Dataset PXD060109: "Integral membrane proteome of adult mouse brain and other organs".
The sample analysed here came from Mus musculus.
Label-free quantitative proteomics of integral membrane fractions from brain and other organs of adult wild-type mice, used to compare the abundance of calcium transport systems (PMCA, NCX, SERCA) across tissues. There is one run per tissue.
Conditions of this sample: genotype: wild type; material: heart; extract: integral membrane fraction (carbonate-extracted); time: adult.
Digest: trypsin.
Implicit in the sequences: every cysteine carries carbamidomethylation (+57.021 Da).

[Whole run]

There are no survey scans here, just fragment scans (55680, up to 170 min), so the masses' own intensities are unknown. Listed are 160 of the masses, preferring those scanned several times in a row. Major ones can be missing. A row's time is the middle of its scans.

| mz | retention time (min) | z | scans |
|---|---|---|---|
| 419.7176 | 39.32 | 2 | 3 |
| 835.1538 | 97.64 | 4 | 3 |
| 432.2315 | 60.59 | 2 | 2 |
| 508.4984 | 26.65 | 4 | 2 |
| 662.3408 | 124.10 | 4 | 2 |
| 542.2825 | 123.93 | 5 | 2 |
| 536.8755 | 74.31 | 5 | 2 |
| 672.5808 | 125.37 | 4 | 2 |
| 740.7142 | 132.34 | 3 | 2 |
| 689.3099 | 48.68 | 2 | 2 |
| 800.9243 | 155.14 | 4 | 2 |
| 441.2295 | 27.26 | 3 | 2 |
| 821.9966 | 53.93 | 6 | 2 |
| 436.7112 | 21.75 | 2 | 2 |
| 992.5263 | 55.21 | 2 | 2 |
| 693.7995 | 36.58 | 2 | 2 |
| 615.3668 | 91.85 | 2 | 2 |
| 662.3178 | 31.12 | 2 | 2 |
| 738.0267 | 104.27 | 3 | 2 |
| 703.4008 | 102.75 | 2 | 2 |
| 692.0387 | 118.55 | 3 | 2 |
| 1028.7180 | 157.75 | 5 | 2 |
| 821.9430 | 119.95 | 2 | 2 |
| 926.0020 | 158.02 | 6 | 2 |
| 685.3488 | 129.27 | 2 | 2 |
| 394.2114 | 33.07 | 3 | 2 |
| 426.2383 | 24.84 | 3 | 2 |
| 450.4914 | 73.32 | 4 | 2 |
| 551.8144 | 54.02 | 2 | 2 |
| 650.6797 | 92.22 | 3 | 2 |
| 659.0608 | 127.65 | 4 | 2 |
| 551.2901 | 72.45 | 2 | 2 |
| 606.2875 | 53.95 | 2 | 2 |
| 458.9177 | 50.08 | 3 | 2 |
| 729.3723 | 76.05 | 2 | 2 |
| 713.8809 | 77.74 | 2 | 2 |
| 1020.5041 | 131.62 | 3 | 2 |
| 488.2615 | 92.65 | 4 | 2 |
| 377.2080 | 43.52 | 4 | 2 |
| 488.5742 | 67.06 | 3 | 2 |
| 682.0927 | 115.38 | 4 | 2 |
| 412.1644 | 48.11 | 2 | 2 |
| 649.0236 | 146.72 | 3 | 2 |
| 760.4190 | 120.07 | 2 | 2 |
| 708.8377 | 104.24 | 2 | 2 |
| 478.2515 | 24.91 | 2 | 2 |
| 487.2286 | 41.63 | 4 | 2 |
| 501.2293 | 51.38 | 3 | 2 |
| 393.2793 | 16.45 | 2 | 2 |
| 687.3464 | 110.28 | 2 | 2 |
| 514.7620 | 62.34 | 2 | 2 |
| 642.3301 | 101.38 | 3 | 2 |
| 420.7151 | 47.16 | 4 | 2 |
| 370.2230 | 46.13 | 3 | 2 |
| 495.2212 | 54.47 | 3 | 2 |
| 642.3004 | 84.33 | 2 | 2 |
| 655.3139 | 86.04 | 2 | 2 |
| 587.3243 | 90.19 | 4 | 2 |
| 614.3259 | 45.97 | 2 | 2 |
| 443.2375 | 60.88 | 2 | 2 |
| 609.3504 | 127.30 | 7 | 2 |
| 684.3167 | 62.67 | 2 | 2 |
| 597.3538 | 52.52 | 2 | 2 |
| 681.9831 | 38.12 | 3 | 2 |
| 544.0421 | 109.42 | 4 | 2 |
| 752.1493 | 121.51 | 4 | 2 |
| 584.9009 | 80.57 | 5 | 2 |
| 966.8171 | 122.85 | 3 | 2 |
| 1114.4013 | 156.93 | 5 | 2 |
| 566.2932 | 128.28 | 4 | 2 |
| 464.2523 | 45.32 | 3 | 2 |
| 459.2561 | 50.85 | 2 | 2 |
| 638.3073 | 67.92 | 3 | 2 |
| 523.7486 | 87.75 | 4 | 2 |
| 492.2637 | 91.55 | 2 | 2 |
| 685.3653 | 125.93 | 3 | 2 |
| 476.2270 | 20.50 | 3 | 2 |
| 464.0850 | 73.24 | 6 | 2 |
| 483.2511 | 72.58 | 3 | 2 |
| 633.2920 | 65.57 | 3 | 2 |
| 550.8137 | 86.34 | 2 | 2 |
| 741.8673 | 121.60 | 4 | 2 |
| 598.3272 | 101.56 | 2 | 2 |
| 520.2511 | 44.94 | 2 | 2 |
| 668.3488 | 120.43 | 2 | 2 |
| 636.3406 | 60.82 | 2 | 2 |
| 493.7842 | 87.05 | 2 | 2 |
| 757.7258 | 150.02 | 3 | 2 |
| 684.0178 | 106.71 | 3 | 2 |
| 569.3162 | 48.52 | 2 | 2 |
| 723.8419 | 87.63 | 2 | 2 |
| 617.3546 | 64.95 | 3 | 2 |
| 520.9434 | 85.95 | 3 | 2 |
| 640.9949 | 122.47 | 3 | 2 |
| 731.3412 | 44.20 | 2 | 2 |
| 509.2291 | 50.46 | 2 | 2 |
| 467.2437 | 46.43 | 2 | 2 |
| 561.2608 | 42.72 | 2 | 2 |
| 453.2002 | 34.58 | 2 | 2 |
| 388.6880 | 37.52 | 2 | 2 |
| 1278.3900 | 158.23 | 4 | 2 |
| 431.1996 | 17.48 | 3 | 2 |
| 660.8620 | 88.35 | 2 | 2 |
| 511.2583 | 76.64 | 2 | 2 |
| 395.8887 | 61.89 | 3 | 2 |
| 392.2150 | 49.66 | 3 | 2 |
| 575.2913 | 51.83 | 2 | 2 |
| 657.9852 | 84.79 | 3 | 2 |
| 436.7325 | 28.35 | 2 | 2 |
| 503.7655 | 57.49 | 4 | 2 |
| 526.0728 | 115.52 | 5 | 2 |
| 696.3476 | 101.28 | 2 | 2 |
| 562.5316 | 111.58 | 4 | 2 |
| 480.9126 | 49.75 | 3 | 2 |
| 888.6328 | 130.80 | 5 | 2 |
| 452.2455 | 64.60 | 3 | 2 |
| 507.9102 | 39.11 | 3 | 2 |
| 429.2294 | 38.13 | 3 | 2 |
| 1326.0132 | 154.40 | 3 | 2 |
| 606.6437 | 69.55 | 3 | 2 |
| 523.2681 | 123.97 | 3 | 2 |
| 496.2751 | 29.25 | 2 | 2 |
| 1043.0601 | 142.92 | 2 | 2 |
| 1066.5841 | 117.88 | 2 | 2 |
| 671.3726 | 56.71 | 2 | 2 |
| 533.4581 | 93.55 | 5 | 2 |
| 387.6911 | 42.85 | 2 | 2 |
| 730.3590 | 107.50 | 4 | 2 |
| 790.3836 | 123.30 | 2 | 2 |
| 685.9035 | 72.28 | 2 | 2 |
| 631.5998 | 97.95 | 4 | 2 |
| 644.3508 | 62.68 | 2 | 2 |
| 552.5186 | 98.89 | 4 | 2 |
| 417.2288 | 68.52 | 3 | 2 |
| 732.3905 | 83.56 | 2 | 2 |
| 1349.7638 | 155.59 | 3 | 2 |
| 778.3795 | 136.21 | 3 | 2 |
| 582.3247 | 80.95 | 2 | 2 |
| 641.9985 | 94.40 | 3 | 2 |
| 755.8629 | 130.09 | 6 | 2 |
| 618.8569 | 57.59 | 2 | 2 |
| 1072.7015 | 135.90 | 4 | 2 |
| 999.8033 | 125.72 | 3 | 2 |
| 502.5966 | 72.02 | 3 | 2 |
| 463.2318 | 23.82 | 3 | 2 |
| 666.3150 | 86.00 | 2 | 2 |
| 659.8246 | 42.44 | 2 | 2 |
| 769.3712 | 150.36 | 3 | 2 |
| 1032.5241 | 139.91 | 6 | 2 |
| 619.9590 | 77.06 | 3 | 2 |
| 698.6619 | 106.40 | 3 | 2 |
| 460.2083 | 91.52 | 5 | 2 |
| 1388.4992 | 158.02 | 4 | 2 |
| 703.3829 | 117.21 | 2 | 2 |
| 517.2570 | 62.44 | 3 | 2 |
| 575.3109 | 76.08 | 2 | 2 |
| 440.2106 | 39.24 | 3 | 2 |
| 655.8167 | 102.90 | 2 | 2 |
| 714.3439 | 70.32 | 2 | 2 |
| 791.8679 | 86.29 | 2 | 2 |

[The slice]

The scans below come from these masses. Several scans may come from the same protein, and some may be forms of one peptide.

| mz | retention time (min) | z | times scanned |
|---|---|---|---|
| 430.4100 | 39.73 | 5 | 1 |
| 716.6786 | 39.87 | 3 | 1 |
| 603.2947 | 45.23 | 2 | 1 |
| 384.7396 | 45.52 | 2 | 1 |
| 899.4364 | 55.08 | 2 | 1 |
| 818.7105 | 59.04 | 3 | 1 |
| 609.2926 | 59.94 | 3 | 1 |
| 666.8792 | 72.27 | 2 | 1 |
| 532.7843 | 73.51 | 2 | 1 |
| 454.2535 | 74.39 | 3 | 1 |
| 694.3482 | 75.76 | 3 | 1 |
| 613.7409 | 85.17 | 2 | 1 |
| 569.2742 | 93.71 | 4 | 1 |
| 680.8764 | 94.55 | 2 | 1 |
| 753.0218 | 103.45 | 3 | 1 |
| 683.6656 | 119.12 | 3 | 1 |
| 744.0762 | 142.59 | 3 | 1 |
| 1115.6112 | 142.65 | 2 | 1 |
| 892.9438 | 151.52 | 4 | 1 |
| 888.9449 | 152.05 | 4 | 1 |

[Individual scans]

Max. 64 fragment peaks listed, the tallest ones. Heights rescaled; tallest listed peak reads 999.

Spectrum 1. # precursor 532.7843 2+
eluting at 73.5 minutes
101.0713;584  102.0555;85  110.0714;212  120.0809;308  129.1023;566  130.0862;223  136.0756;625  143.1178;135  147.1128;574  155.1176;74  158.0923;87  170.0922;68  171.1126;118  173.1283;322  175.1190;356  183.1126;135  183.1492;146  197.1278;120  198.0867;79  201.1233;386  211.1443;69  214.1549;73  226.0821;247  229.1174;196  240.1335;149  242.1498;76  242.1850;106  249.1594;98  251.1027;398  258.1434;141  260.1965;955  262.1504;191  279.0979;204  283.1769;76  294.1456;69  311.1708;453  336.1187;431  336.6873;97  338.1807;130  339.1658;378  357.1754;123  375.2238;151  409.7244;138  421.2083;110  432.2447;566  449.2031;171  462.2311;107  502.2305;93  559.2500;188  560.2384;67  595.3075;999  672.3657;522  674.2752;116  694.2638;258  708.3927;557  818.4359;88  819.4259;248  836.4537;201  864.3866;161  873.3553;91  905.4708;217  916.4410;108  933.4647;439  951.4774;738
Peaks accounted for:
- 101.0713: imm Q
- 129.1023: y1-H2O
- 130.0862: y1-NH3
- 136.0756: imm Y
- 147.1128: y1
- 201.1233: a2
- 214.1549: internal QL-CO
- 229.1174: b2
- 242.1498: internal QL
- 242.1850: y2-H2O
- 260.1965: y2
- 336.1187: internal YGD
- 339.1658: b3-H2O
- 357.1754: b3
- 375.2238: y3
- 409.7244: y7-H2O(2+)
- 432.2447: y4
- 449.2031: internal LYGD
- 462.2311: internal QLYG
- 595.3075: y5
- 708.3927: y6
- 818.4359: y7-H2O
- 819.4259: y7-NH3
- 836.4537: y7
- 933.4647: y8-H2O
- 951.4774: y8
Interpretation: IS[Formyl]QLYGDLK
Confidence: more likely than not
Next best: [Formyl]-ISQLYGDLK (less likely)

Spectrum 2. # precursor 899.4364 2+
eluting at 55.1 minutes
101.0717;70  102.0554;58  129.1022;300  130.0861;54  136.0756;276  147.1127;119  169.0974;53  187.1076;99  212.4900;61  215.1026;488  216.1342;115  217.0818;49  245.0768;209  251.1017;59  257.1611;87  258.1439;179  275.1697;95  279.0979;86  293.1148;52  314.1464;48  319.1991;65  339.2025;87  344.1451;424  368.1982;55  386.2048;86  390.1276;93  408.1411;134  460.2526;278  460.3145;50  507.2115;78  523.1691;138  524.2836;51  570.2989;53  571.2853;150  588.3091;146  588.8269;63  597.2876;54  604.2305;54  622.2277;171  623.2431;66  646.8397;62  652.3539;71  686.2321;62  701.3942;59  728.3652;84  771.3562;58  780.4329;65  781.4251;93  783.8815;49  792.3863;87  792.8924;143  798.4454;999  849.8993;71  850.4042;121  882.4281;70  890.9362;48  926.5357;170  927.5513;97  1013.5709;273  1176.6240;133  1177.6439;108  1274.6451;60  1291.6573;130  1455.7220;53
Peaks accounted for:
- 101.0717: imm Q
- 102.0554: imm E
- 129.1022: y1-H2O
- 130.0861: y1-NH3
- 136.0756: imm Y
- 147.1127: y1
- 187.1076: a2
- 215.1026: b2
- 216.1342: internal SK
- 217.0818: internal DE-CO
- 245.0768: internal DE
- 251.1017: internal YS
- 257.1611: y2-H2O
- 258.1439: y2-NH3
- 275.1697: y2
- 279.0979: internal YD
- 293.1148: internal EY
- 314.1464: internal QGQ
- 339.2025: internal PIQ
- 344.1451: b3
- 386.2048: y3-NH3
- 390.1276: internal DEY-H2O
- 408.1411: internal DEY
- 460.2526: y4
- 507.2115: b4
- 523.1691: internal DEYD
- 524.2836: internal PIQGQ
- 571.2853: y5-NH3
- 588.3091: y5
- 588.8269: y10(2+)
- 604.2305: b5-H2O
- 622.2277: b5
- 701.3942: y6
- 781.4251: y7-NH3
- 783.8815: y13-NH3(2+)
- 792.3863: y13(2+)
- 792.8924: y13(2+) isotope
- 798.4454: y7
- 849.8993: y14(2+)
- 850.4042: y14(2+) isotope
- 926.5357: y8
- 1013.5709: y9
- 1176.6240: y10
- 1274.6451: y11-NH3
- 1291.6573: y11
Interpretation: VDEYDYSKPIQGQQK
Confidence: almost certain

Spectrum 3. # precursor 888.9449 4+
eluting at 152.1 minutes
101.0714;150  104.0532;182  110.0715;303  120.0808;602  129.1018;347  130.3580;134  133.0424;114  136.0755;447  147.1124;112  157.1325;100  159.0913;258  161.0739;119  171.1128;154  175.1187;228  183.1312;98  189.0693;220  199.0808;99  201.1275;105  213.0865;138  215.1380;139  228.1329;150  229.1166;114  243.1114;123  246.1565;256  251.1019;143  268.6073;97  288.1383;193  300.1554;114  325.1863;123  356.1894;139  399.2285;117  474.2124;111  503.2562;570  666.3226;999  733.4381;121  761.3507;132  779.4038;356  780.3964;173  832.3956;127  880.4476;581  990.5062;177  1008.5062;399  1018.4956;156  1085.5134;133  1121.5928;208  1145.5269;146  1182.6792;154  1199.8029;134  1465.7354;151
Peaks accounted for:
- 101.0714: imm Q
- 104.0532: imm M
- 133.0424: imm C(cam)
- 136.0755: imm Y
- 159.0913: imm W
- 161.0739: a2
- 175.1187: y1
- 189.0693: b2
- 215.1380: internal TL
- 228.1329: internal NL
- 229.1166: internal DL
- 246.1565: y2
- 288.1383: b3
- 356.1894: internal LQN
- 474.2124: b4
- 503.2562: y5
- 666.3226: y6
- 779.4038: y7
- 880.4476: y8
- 990.5062: y9-H2O
- 1008.5062: y9
- 1121.5928: y10
- 1145.5269: b10
- 1465.7354: y13
Interpretation: GMVWNTDLVETLELQNLMLCALQTIYGAEAR
Confidence: highly likely

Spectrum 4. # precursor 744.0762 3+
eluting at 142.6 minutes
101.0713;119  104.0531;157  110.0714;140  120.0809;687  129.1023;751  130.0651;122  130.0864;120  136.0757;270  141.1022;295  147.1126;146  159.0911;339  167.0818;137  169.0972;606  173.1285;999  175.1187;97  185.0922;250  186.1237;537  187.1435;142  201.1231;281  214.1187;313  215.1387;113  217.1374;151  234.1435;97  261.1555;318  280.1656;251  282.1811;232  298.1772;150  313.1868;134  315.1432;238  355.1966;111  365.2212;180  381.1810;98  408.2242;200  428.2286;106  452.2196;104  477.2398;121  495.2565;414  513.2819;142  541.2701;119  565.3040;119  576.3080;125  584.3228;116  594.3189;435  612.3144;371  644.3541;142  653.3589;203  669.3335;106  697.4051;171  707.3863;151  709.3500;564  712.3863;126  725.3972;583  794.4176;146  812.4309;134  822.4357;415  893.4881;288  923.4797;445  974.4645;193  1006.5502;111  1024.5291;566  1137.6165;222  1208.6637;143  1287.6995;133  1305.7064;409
Peaks accounted for:
- 120.0809: imm F
- 129.1023: y1-H2O
- 130.0864: y1-NH3
- 141.1022: internal PA-CO
- 147.1126: y1
- 159.0911: imm W
- 167.0818: internal PS-H2O
- 169.0972: internal PA
- 173.1285: a2
- 185.0922: internal PS
- 187.1435: internal LT-CO
- 201.1231: b2
- 215.1387: internal LT
- 261.1555: y2
- 280.1656: b3-H2O
- 282.1811: internal ALP
- 298.1772: b3
- 315.1432: internal GWA
- 355.1966: internal PSLG
- 408.2242: y3
- 428.2286: internal LGWA
- 477.2398: y4-H2O
- 495.2565: y4
- 576.3080: y5-H2O
- 594.3189: y5
- 612.3144: internal PSLGWA
- 644.3541: y12-H2O(2+)
- 653.3589: y12(2+)
- 709.3500: y6
- 794.4176: b8-H2O
- 812.4309: b8
- 822.4357: y7
- 923.4797: y8
- 1006.5502: y19-H2O(2+)
- 1024.5291: y9
- 1137.6165: y10
- 1208.6637: y11
- 1287.6995: y12-H2O
- 1305.7064: y12
Interpretation: SLPSLGWALPALTTLDVSFNK
Confidence: almost certain

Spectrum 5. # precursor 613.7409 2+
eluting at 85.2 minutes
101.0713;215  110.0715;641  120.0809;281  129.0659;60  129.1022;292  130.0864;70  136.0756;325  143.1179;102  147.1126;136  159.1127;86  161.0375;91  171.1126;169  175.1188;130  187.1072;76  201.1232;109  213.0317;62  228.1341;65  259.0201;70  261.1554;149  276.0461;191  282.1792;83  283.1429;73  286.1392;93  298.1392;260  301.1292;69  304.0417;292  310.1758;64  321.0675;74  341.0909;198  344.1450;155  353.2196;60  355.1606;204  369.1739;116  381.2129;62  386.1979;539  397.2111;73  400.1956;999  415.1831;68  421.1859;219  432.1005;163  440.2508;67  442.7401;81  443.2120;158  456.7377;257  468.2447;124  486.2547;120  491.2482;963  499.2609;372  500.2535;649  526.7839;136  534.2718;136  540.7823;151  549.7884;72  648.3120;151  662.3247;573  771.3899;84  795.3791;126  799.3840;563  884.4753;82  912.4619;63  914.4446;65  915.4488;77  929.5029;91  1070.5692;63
Peaks accounted for:
- 120.0809: imm F
- 129.1022: y1-H2O
- 130.0864: y1-NH3
- 147.1126: y1
- 261.1554: y2
- 321.0675: b2
- 421.1859: y3
- 432.1005: b3
- 534.2718: y4
- 648.3120: y5
- 795.3791: y6
Interpretation: CCQ[Ammonia-loss]FNLCNK
Confidence: about even

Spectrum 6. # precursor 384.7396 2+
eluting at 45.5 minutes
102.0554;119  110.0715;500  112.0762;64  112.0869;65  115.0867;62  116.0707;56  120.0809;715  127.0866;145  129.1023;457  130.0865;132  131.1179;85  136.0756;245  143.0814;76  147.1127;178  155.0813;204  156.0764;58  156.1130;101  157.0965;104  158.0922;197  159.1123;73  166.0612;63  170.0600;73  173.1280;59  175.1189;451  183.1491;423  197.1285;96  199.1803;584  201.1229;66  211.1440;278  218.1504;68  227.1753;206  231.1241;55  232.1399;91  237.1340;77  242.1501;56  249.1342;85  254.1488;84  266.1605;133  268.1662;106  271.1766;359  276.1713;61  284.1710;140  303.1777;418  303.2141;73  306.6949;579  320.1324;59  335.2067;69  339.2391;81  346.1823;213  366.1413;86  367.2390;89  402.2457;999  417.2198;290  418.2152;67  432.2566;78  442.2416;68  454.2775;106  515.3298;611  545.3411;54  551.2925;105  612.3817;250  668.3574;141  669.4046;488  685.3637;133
Peaks accounted for:
- 112.0869: imm R-NH3
- 129.1023: a2
- 157.0965: b2
- 158.0922: y1-NH3
- 175.1189: y1
- 232.1399: y2
- 254.1488: b3
- 268.1662: internal GPL
- 303.1777: y3
- 306.6949: y6(2+)
- 335.2067: y7(2+)
- 402.2457: y4
- 515.3298: y5
- 612.3817: y6
- 669.4046: y7
Interpretation: VGPLVAGR
Confidence: almost certain

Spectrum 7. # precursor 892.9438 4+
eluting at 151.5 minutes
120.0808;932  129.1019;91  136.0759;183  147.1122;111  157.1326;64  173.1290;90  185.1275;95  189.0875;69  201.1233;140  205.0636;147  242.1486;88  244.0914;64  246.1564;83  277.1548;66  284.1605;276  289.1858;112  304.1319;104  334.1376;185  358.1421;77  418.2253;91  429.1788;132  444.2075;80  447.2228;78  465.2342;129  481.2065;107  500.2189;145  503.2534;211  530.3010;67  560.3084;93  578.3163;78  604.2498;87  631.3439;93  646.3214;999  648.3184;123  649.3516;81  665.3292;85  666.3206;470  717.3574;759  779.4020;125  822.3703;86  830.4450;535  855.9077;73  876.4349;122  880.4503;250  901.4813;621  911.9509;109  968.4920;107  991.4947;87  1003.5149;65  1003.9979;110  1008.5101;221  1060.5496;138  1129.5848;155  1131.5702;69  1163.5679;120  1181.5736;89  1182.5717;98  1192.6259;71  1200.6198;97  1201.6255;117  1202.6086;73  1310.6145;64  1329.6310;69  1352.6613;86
Compared with scan 3, the neutral mass is about 16.00 Da heavier. Shared peaks include scan 3's y2, y5, y6, y7, y8 and y9. Moved by the same mass: that scan's b2 to 205.0636, b3 to 304.1319.
Peaks accounted for:
- 136.0759: imm Y
- 205.0636: b2
- 246.1564: y2
- 304.1319: b3
- 444.2075: internal NTDL
- 503.2534: y5
- 604.2498: b5
- 666.3206: y6
- 779.4020: y7
- 880.4503: y8
- 1008.5101: y9
- 1192.6259: y11
- 1352.6613: y12
Interpretation: GM[Oxidation]VWNTDLVETLELQNLMLCALQTIYGAEAR
Confidence: highly likely
Likely co-fragmented peptide: TSLYLASSASAEFFADIALAPMEAAK [z=3] - y1 147.1122, b2 189.0875, y3 289.1858, y4 418.2253, b4 465.2342, b5 578.3163, y6 646.3214, b6 649.3516, y7 717.3574, y8 830.4450, y9 901.4813, y11 1129.5848, b12 1181.5736, y12 1200.6198

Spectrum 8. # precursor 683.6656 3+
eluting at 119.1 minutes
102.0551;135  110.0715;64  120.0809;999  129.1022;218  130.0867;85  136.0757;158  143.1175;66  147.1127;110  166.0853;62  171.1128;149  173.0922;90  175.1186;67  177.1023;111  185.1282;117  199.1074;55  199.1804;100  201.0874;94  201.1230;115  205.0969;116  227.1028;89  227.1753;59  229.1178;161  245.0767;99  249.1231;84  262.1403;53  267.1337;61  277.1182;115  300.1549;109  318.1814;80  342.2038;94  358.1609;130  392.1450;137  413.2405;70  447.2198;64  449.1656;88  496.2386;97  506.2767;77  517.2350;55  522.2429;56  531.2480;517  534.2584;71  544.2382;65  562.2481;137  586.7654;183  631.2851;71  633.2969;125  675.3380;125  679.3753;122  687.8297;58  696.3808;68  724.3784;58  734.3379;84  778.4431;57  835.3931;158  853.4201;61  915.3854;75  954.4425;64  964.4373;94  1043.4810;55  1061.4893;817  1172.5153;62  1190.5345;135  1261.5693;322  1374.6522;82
Peaks accounted for:
- 102.0551: imm E
- 110.0715: imm H
- 120.0809: imm F
- 129.1022: y1-H2O
- 130.0867: y1-NH3
- 143.1175: a2
- 147.1127: y1
- 171.1128: b2
- 173.0922: internal AE-CO
- 177.1023: internal GF-CO
- 185.1282: internal IA
- 199.1074: internal EP-CO
- 199.1804: internal LI-CO
- 201.0874: internal AE
- 201.1230: internal DL-CO
- 205.0969: internal GF
- 227.1028: internal EP
- 227.1753: internal LI
- 229.1178: internal DL
- 245.0767: internal ED
- 249.1231: internal FE-CO
- 262.1403: y2
- 277.1182: internal FE
- 318.1814: b3
- 342.2038: internal DLI
- 358.1609: internal EDL
- 392.1450: internal FED
- 413.2405: internal DLIA
- 447.2198: b4
- 449.1656: internal GFED
- 496.2386: y4
- 522.2429: y9-H2O(2+)
- 531.2480: y9(2+)
- 534.2584: a5
- 544.2382: b5-H2O
- 562.2481: b5
- 586.7654: y10-H2O(2+)
- 631.2851: y11(2+)
- 633.2969: y5
- 675.3380: b6
- 687.8297: y12(2+)
- 734.3379: y6
- 835.3931: y7
- 964.4373: y8
- 1043.4810: y9-H2O
- 1061.4893: y9
- 1172.5153: y10-H2O
- 1190.5345: y10
- 1261.5693: y11
- 1374.6522: y12
Interpretation: LGFEDLIAEPETTHSFDK
Confidence: almost certain

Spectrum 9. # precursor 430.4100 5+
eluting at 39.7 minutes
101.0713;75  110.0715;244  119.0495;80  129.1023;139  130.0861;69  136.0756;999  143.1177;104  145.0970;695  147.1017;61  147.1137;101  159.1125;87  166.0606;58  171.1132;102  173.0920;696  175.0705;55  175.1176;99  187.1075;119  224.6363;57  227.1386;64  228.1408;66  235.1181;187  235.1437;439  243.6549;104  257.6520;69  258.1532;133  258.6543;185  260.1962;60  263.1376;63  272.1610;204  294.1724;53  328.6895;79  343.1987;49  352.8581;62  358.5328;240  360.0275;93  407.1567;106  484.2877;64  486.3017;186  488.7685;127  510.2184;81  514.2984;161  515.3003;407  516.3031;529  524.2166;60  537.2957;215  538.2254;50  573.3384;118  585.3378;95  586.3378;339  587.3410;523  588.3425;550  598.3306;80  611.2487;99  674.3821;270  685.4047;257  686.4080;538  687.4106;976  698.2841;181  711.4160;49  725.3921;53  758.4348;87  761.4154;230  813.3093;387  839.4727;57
Peaks accounted for:
- 101.0713: imm Q
- 110.0715: imm H
- 129.1023: y1-H2O
- 130.0861: y1-NH3
- 136.0756: imm Y
- 147.1137: y1
- 235.1437: a2
- 260.1962: y2
- 263.1376: b2
- 358.5328: y9(3+)
- 484.2877: y4
- 488.7685: y8(2+)
- 537.2957: y9(2+)
- 538.2254: b9(2+)
- 598.3306: y5
- 711.4160: y6
- 839.4727: y7
Interpretation: YVDSSHDRDPHQLNSHLK
Confidence: almost certain

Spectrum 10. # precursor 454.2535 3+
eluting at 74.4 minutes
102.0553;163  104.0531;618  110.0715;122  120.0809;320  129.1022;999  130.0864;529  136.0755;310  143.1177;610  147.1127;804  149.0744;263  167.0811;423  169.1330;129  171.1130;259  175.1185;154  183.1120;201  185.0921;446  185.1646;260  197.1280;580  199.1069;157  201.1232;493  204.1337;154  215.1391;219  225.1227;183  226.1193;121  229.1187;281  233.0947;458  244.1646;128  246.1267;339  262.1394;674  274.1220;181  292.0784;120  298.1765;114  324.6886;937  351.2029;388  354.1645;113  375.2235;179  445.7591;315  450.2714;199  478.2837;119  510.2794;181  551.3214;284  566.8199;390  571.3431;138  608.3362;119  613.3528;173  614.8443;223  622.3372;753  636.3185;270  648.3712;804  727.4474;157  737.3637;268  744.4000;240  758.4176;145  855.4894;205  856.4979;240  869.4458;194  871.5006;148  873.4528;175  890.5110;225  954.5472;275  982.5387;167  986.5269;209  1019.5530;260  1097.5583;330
Peaks accounted for:
- 102.0553: imm E
- 129.1022: y1-H2O
- 130.0864: y1-NH3
- 136.0755: imm Y
- 147.1127: y1
- 201.1232: a2
- 229.1187: b2
- 262.1394: y2
- 375.2235: y3
- 445.7591: y7(2+)
- 510.2794: y8(2+)
- 566.8199: y9(2+)
- 571.3431: y5
- 608.3362: y10-H2O(2+)
- 727.4474: y6
- 869.4458: b7-H2O
- 890.5110: y7
- 986.5269: b8
- 1019.5530: y8
Interpretation: [Formyl]-VTLEYRPVIDK
Confidence: about even
Next best: VT[Formyl]LEYRPVIDK (less likely)

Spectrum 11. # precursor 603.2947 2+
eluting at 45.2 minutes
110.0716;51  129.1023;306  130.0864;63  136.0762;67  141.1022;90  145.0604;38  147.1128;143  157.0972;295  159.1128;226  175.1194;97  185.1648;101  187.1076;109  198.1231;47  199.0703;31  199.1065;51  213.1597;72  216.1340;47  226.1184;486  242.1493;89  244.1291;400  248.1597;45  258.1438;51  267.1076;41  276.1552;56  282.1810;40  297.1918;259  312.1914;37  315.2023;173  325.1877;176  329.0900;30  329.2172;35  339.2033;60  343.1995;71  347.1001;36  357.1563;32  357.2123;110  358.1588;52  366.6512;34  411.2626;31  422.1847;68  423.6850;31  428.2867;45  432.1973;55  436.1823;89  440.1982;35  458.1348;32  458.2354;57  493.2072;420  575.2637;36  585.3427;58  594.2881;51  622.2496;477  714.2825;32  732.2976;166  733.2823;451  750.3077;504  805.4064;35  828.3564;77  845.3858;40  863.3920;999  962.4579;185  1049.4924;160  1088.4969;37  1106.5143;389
Peaks accounted for:
- 129.1023: a2
- 130.0864: y1-NH3
- 145.0604: internal GS
- 147.1128: y1
- 157.0972: b2
- 159.1128: internal SV-CO
- 185.1648: internal VL-CO
- 187.1076: internal SV
- 213.1597: internal VL
- 216.1340: a3
- 226.1184: b3-H2O
- 242.1493: internal LQ
- 244.1291: b3
- 258.1438: y2-H2O
- 276.1552: y2
- 315.2023: a4
- 325.1877: b4-H2O
- 329.0900: internal EGC-H2O
- 343.1995: b4
- 347.1001: internal EGC
- 357.2123: internal GSVL
- 366.6512: y6-H2O(2+)
- 423.6850: y7-NH3(2+)
- 432.1973: y7(2+)
- 436.1823: y3
- 493.2072: y4
- 594.2881: precursor-H2O(2+)
- 622.2496: y5
- 732.2976: y6-H2O
- 733.2823: y6-NH3
- 750.3077: y6
- 845.3858: y7-H2O
- 863.3920: y7
- 962.4579: y8
- 1049.4924: y9
- 1088.4969: y10-H2O
- 1106.5143: y10
Interpretation: VGSVLQEGCEK
Confidence: almost certain

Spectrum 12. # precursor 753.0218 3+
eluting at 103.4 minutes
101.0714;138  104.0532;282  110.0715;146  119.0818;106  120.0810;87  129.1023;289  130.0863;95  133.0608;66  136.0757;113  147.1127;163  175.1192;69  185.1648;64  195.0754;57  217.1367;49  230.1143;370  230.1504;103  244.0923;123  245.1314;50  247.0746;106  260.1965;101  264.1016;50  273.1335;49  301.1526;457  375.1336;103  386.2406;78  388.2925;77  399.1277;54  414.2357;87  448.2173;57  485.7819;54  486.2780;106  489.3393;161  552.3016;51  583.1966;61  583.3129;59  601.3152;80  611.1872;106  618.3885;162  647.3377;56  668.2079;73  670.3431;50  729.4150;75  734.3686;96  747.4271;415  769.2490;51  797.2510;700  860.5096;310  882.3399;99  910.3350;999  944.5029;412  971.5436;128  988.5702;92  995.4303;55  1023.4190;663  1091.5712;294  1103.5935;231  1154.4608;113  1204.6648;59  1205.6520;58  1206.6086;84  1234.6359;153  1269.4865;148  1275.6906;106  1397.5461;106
Peaks accounted for:
- 101.0714: imm Q
- 104.0532: imm M
- 110.0715: imm H
- 129.1023: y1-H2O
- 130.0863: y1-NH3
- 147.1127: y1
- 217.1367: internal IM-CO
- 230.1504: internal TK
- 244.0923: internal DQ
- 245.1314: internal IM
- 247.0746: internal MD
- 260.1965: y2
- 375.1336: internal MDQ
- 388.2925: y3
- 399.1277: b7(2+)
- 485.7819: y8-H2O(2+)
- 486.2780: y8-NH3(2+)
- 489.3393: y4
- 552.3016: y9(2+)
- 583.1966: a5
- 611.1872: b5
- 668.2079: b6
- 729.4150: y6-H2O
- 747.4271: y6
- 797.2510: b7
- 860.5096: y7
- 882.3399: a8
- 910.3350: b8
- 971.5436: y8-NH3
- 988.5702: y8
- 995.4303: a9
- 1023.4190: b9
- 1103.5935: y9
- 1154.4608: b10
- 1234.6359: y10
- 1269.4865: b11
- 1397.5461: b12
Interpretation: [Gln->pyro-Glu]-QSDCHGEIIMDQLEETKLK
Confidence: almost certain
Likely co-fragmented peptide: TQAIFPISSLGDQK [z=2] - b2 230.1143, b3 301.1526, b4 414.2357, y6 647.3377, y7 734.3686, y9 944.5029, y10 1091.5712, y12 1275.6906

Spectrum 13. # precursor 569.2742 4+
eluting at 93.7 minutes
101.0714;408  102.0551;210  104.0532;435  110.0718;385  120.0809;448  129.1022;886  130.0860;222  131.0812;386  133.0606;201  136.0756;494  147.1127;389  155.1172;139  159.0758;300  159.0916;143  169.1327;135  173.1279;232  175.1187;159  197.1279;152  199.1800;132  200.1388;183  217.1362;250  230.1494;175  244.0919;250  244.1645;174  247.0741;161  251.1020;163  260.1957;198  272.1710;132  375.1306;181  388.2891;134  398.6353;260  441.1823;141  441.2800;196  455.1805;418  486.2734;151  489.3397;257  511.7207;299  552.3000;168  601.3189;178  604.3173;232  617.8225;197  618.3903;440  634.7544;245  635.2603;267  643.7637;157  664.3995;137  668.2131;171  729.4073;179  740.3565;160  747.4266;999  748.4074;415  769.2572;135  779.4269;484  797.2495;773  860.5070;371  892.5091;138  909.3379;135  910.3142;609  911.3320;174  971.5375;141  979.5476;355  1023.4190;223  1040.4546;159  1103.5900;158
Against scan 12, the neutral mass is about 17.02 Da heavier. Recurring here: that scan's y1, y2, y3, y4, y6, y7, y9 and y9(2+). Moved by the same mass: that scan's b9 to 1040.4546.
Peaks accounted for:
- 101.0714: a1
- 102.0551: imm E
- 104.0532: imm M
- 110.0718: imm H
- 129.1022: y1-H2O
- 130.0860: y1-NH3
- 147.1127: y1
- 230.1494: internal TK
- 244.0919: internal DQ
- 247.0741: internal MD
- 260.1957: y2
- 375.1306: internal MDQ
- 388.2891: y3
- 398.6353: b7-H2O(2+)
- 455.1805: b8-H2O(2+)
- 486.2734: y8-NH3(2+)
- 489.3397: y4
- 511.7207: b9-H2O(2+)
- 552.3000: y9(2+)
- 617.8225: y10(2+)
- 618.3903: y5
- 634.7544: b11-H2O(2+)
- 635.2603: b11-H2O(2+) isotope
- 643.7637: b11(2+)
- 668.2131: b6-NH3
- 729.4073: y6-H2O
- 747.4266: y6
- 797.2495: b7-NH3
- 860.5070: y7
- 909.3379: b8-H2O
- 971.5375: y8-NH3
- 1023.4190: b9-NH3
- 1040.4546: b9
- 1103.5900: y9
Interpretation: QSDCHGEIIMDQLEETKLK
Confidence: almost certain
Likely co-fragmented peptide: SASIDSLAFVK [z=2] - b2 159.0758, y6 664.3995, y7 779.4269, y8 892.5091, y9 979.5476

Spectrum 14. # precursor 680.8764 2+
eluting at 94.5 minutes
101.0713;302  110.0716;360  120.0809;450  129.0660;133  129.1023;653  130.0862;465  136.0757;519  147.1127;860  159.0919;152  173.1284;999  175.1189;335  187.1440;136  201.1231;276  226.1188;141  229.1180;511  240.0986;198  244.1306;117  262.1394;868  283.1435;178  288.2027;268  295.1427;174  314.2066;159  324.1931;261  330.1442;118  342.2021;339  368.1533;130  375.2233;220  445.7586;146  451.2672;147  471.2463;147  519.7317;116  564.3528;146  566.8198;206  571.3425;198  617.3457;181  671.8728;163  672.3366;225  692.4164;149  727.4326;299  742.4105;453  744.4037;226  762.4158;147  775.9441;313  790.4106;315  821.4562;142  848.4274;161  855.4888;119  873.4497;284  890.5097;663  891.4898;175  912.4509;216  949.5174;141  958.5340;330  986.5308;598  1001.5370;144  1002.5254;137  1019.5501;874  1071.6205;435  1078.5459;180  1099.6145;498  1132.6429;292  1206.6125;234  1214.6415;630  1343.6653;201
Peaks accounted for:
- 129.1023: y1-H2O
- 130.0862: y1-NH3
- 136.0757: imm Y
- 147.1127: y1
- 201.1231: a2
- 229.1180: b2
- 244.1306: y2-H2O
- 262.1394: y2
- 314.2066: a3
- 324.1931: b3-H2O
- 342.2021: b3
- 375.2233: y3
- 445.7586: y7(2+)
- 471.2463: b4
- 566.8198: y9(2+)
- 571.3425: y5
- 617.3457: y10(2+)
- 671.8728: precursor-H2O(2+)
- 762.4158: a6
- 790.4106: b6
- 890.5097: y7
- 958.5340: a8
- 986.5308: b8
- 1001.5370: y8-H2O
- 1002.5254: y8-NH3
- 1019.5501: y8
- 1071.6205: a9
- 1099.6145: b9
- 1132.6429: y9
- 1214.6415: b10
Interpretation: [Formyl]-VTLEYRPVIDK
Confidence: highly likely

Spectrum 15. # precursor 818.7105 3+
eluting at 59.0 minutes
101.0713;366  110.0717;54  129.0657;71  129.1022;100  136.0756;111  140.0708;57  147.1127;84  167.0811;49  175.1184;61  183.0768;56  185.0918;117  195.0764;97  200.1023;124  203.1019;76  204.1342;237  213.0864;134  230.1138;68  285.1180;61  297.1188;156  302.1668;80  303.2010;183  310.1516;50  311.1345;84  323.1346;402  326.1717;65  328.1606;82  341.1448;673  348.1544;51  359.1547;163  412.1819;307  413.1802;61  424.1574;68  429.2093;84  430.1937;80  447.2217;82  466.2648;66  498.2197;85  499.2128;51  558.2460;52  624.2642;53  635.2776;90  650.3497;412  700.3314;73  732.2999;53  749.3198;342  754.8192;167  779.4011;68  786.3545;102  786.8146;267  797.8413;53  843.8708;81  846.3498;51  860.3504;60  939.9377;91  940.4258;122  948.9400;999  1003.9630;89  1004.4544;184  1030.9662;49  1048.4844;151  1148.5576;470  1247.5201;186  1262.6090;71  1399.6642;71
Peaks accounted for:
- 101.0713: imm Q
- 110.0717: imm H
- 129.1022: y1-H2O
- 136.0756: imm Y
- 147.1127: y1
- 167.0811: internal PS-H2O
- 185.0918: internal PS
- 200.1023: internal QA
- 203.1019: a2
- 204.1342: y2
- 213.0864: b2-H2O
- 230.1138: internal TQ
- 303.2010: y3
- 326.1717: internal PLD
- 328.1606: internal QAQ
- 341.1448: b3-H2O
- 348.1544: internal PSY
- 359.1547: b3
- 412.1819: b4-H2O
- 424.1574: internal GDHN
- 429.2093: internal TQAQ
- 430.1937: b4
- 447.2217: internal PSYV
- 466.2648: y4
- 498.2197: internal PLDGD
- 499.2128: internal PGSQE
- 558.2460: b5
- 635.2776: internal PLDGDH
- 650.3497: y6
- 700.3314: y13(2+)
- 779.4011: y7
- 786.3545: y15(2+)
- 843.8708: y16(2+)
- 939.9377: y18-H2O(2+)
- 940.4258: b9
- 948.9400: y18(2+)
- 1003.9630: y19-H2O(2+)
- 1004.4544: y19-NH3(2+)
- 1048.4844: y20(2+)
- 1148.5576: y11
- 1262.6090: y12
- 1399.6642: y13
Interpretation: ETQAQPLDGDHNPGSQEPSYVGK
Confidence: almost certain

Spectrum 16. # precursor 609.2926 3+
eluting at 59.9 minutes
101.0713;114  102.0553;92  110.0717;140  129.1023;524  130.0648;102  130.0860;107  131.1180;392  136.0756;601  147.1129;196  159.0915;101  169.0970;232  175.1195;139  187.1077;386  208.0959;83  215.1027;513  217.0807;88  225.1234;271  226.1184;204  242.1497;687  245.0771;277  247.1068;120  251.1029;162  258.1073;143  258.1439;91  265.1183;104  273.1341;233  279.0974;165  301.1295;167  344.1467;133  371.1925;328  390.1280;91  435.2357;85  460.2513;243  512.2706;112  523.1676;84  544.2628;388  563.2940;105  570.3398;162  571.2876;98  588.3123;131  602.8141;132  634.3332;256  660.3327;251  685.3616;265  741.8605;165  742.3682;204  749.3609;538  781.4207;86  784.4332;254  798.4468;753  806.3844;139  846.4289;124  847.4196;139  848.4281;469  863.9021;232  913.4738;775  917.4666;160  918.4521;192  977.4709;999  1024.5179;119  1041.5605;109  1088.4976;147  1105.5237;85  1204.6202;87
Relative to scan 2, this peptide measures about 28.00 Da heavier. Shared peaks include scan 2's b2, b3, y1, y4, y5 and y7. Moved by the same mass, divided by the ion's charge: that scan's y9 to 1041.5605, y10 to 1204.6202, y10(2+) to 602.8141, y13(2+) to 806.3844, y14(2+) to 863.9021.
Peaks accounted for:
- 101.0713: imm Q
- 102.0553: imm E
- 129.1023: y1-H2O
- 130.0860: y1-NH3
- 136.0756: imm Y
- 147.1129: y1
- 187.1077: a2
- 215.1027: b2
- 258.1439: y2-NH3
- 344.1467: b3
- 460.2513: y4
- 523.1676: internal DEYD
- 571.2876: y5-NH3
- 588.3123: y5
- 602.8141: y10(2+)
- 660.3327: y11(2+)
- 741.8605: y12(2+)
- 742.3682: y12(2+) isotope
- 781.4207: y7-NH3
- 798.4468: y7
- 806.3844: y13(2+)
- 863.9021: y14(2+)
- 1041.5605: y9
- 1204.6202: y10
Interpretation: VDEYDYS[Formyl]KPIQGQQK
Confidence: highly likely

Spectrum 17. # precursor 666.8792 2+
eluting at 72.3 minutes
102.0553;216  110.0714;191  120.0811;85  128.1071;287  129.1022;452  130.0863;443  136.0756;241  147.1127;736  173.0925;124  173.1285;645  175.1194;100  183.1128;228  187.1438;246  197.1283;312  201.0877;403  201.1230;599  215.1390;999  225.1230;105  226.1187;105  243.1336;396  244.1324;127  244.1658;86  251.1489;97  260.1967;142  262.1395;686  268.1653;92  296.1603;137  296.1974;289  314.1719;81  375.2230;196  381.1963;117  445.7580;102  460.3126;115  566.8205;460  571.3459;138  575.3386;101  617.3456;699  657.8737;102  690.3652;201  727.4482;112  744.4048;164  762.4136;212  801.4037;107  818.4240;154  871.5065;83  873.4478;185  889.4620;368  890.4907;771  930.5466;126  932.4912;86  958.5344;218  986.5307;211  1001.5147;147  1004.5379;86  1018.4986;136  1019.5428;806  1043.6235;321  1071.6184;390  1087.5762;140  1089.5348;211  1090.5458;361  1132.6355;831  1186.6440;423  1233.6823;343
Against scan 14, this peptide measures about 27.99 Da lighter. The peaks in common include scan 14's y2, y3, y5, y7(2+), y8, y9, y9(2+) and y10(2+). Moved by the same mass: that scan's b2 to 201.1230, b6 to 762.4136, b8 to 958.5344, b9 to 1071.6184, b10 to 1186.6440.
Peaks accounted for:
- 102.0553: imm E
- 129.1022: y1-H2O
- 130.0863: y1-NH3
- 136.0756: imm Y
- 147.1127: y1
- 173.1285: a2
- 183.1128: b2-H2O
- 187.1438: internal TL-CO
- 197.1283: internal PV
- 201.1230: b2
- 215.1390: internal TL
- 262.1395: y2
- 296.1974: b3-H2O
- 375.2230: y3
- 445.7580: y7(2+)
- 566.8205: y9(2+)
- 571.3459: y5
- 617.3456: y10(2+)
- 657.8737: precursor-H2O(2+)
- 727.4482: y6
- 744.4048: b6-H2O
- 762.4136: b6
- 958.5344: b8
- 1019.5428: y8
- 1043.6235: a9
- 1071.6184: b9
- 1132.6355: y9
- 1186.6440: b10
- 1233.6823: y10
Interpretation: VTLEYRPVIDK
Confidence: almost certain
Likely co-fragmented peptide: ELAEAQDDSILK [z=2] - b2 243.1336, y2 260.1967, b3 314.1719, y4 460.3126, y5 575.3386, y6 690.3652, y7 818.4240, y8 889.4620, y9 1018.4986, y10 1089.5348

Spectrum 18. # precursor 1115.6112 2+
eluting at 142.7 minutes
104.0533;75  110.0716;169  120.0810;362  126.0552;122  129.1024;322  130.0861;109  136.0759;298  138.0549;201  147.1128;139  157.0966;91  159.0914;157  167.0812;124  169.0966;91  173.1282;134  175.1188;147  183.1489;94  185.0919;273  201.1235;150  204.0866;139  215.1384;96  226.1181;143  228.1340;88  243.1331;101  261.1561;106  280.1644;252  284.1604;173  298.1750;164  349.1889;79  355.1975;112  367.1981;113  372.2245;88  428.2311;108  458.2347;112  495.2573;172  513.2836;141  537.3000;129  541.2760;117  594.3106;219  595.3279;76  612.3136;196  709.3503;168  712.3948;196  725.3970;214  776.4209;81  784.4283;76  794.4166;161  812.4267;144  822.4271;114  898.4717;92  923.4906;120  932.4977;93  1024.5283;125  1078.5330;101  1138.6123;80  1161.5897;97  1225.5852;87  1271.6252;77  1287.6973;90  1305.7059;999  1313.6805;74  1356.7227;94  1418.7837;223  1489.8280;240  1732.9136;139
Same neutral mass as scan 4, in a different charge state and at about the same time. The peaks in common include scan 4's y1, y2, y4, y6, y7, y8, y9 and y12.
Peaks accounted for:
- 120.0810: imm F
- 129.1024: y1-H2O
- 130.0861: y1-NH3
- 147.1128: y1
- 157.0966: internal PS-CO
- 159.0914: imm W
- 167.0812: internal PS-H2O
- 169.0966: internal PA
- 173.1282: a2
- 185.0919: internal PS
- 201.1235: b2
- 215.1384: internal LT
- 261.1561: y2
- 280.1644: b3-H2O
- 298.1750: b3
- 355.1975: internal PSLG
- 367.1981: b4-H2O
- 428.2311: internal LGWA
- 495.2573: y4
- 537.3000: b6-H2O
- 541.2760: internal PSLGW
- 612.3136: internal PSLGWA
- 709.3503: y6
- 794.4166: b8-H2O
- 812.4267: b8
- 822.4271: y7
- 923.4906: y8
- 1024.5283: y9
- 1287.6973: y12-H2O
- 1305.7059: y12
- 1418.7837: y13
- 1489.8280: y14
- 1732.9136: y16
Interpretation: SLPSLGWALPALTTLDVSFNK
Confidence: almost certain

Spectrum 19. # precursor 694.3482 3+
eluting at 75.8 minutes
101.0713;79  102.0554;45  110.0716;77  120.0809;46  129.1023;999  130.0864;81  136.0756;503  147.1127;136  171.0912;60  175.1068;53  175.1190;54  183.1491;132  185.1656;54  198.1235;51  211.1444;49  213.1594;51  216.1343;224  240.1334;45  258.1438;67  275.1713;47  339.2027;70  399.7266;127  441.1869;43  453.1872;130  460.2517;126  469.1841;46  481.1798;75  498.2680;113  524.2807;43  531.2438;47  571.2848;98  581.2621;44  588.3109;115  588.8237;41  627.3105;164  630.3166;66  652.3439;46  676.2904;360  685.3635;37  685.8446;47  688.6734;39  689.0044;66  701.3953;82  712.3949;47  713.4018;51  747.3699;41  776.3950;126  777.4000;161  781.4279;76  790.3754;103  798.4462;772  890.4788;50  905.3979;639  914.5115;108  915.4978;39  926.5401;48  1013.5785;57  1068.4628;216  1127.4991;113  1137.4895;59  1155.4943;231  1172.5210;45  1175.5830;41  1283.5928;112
Peaks accounted for:
- 101.0713: imm Q
- 102.0554: imm E
- 129.1023: y1-H2O
- 130.0864: y1-NH3
- 136.0756: imm Y
- 147.1127: y1
- 183.1491: internal PI-CO
- 198.1235: internal SK-H2O
- 211.1444: internal PI
- 216.1343: internal SK
- 258.1438: y2-NH3
- 275.1713: y2
- 339.2027: internal PIQ
- 399.7266: y7(2+)
- 460.2517: y4
- 498.2680: b4
- 524.2807: internal PIQGQ
- 571.2848: y5-NH3
- 588.3109: y5
- 588.8237: y10(2+)
- 627.3105: b5
- 652.3439: internal PIQGQQ
- 688.6734: precursor-NH3(3+)
- 689.0044: precursor-NH3(3+) isotope
- 701.3953: y6
- 747.3699: b12(2+)
- 781.4279: y7-NH3
- 790.3754: b6
- 798.4462: y7
- 905.3979: b7
- 926.5401: y8
- 1013.5785: y9
- 1068.4628: b8
- 1127.4991: a9
- 1137.4895: b9-H2O
- 1155.4943: b9
- 1283.5928: b10
Interpretation: [Formyl]-VRVDEYDYSKPIQGQQK
Confidence: about even

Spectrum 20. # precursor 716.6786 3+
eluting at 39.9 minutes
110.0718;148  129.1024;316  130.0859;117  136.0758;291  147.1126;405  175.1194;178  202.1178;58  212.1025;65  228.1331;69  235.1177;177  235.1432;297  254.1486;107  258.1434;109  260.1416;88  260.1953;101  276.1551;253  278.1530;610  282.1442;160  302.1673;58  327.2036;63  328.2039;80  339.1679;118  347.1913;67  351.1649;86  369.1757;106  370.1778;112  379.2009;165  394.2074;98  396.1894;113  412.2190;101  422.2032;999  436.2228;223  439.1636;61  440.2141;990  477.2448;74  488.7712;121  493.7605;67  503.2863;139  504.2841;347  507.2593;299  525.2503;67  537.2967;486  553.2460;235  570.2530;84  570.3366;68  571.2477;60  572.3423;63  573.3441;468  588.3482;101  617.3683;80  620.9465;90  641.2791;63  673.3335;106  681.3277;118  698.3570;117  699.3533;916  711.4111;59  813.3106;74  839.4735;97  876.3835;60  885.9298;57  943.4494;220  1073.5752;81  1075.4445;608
The same neutral mass as scan 9, in a different charge state and at about the same time. Shared peaks include that scan's y1, y2, y6, y7, y8(2+) and y9(2+).
Peaks accounted for:
- 110.0718: imm H
- 129.1024: y1-H2O
- 130.0859: y1-NH3
- 136.0758: imm Y
- 147.1126: y1
- 235.1432: a2
- 260.1953: y2
- 488.7712: y8(2+)
- 537.2967: y9(2+)
- 711.4111: y6
- 839.4735: y7
- 876.3835: b15(2+)
- 885.9298: y15(2+)
- 943.4494: y16(2+)
- 1073.5752: y9
- 1075.4445: b9
Interpretation: YVDSSHDRDPHQLNSHLK
Confidence: almost certain

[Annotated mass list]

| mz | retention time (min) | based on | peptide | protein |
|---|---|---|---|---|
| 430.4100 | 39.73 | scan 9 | YVDSSHDRDPHQLNSHLK | Cav2 |
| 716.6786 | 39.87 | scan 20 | YVDSSHDRDPHQLNSHLK | Cav2 |
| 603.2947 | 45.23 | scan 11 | VGSVLQEGCEK | Sdha |
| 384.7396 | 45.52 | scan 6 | VGPLVAGR | Gp1ba |
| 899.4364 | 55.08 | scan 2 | VDEYDYSKPIQGQQK | Sdha |
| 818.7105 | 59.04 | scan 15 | ETQAQPLDGDHNPGSQEPSYVGK | Pex16 |
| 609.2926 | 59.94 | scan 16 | VDEYDYS[Formyl]KPIQGQQK | Sdha |
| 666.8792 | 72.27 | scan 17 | VTLEYRPVIDK | Sdha |
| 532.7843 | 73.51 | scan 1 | IS[Formyl]QLYGDLK (site uncertain) | Sdha |
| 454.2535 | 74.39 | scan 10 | [Formyl]-VTLEYRPVIDK (site uncertain) | Sdha |
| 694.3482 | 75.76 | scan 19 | [Formyl]-VRVDEYDYSKPIQGQQK (only a guess) | Sdha, if the peptide is right |
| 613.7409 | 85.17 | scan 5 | CCQ[Ammonia-loss]FNLCNK (only a guess) | Cd59a, if the peptide is right |
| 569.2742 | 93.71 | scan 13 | QSDCHGEIIMDQLEETKLK | Cd59a |
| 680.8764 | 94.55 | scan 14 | [Formyl]-VTLEYRPVIDK | Sdha |
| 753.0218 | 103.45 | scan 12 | [Gln->pyro-Glu]-QSDCHGEIIMDQLEETKLK | Cd59a |
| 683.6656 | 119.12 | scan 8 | LGFEDLIAEPETTHSFDK | Cav2 |
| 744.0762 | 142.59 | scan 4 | SLPSLGWALPALTTLDVSFNK | Gp1ba |
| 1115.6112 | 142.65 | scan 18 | SLPSLGWALPALTTLDVSFNK | Gp1ba |
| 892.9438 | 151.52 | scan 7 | GM[Oxidation]VWNTDLVETLELQNLMLCALQTIYGAEAR | Sdha |
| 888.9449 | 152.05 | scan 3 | GMVWNTDLVETLELQNLMLCALQTIYGAEAR | Sdha |

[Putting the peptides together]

- Scans 1, 2, 3, 7, 10, 11, 14, 16 and 17: 5 peptides of Succinate dehydrogenase [ubiquinone] flavoprotein subunit, mitochondrial (Sdha, Q8K2B3). These scans cover residues 528-547, 555-585, 601-615 and 637-647 of its 664 residues. Scan 19 may belong here too.
- Scans 4, 6 and 18: 2 peptides of Platelet glycoprotein Ib alpha chain (Gp1ba, O35930). These scans cover residues 107-127 and 701-708 of its 734 residues.
- Scans 8, 9 and 20: 2 peptides of Caveolin-2 (Cav2, Q9WVC3). These scans cover residues 33-68 of its 162 residues.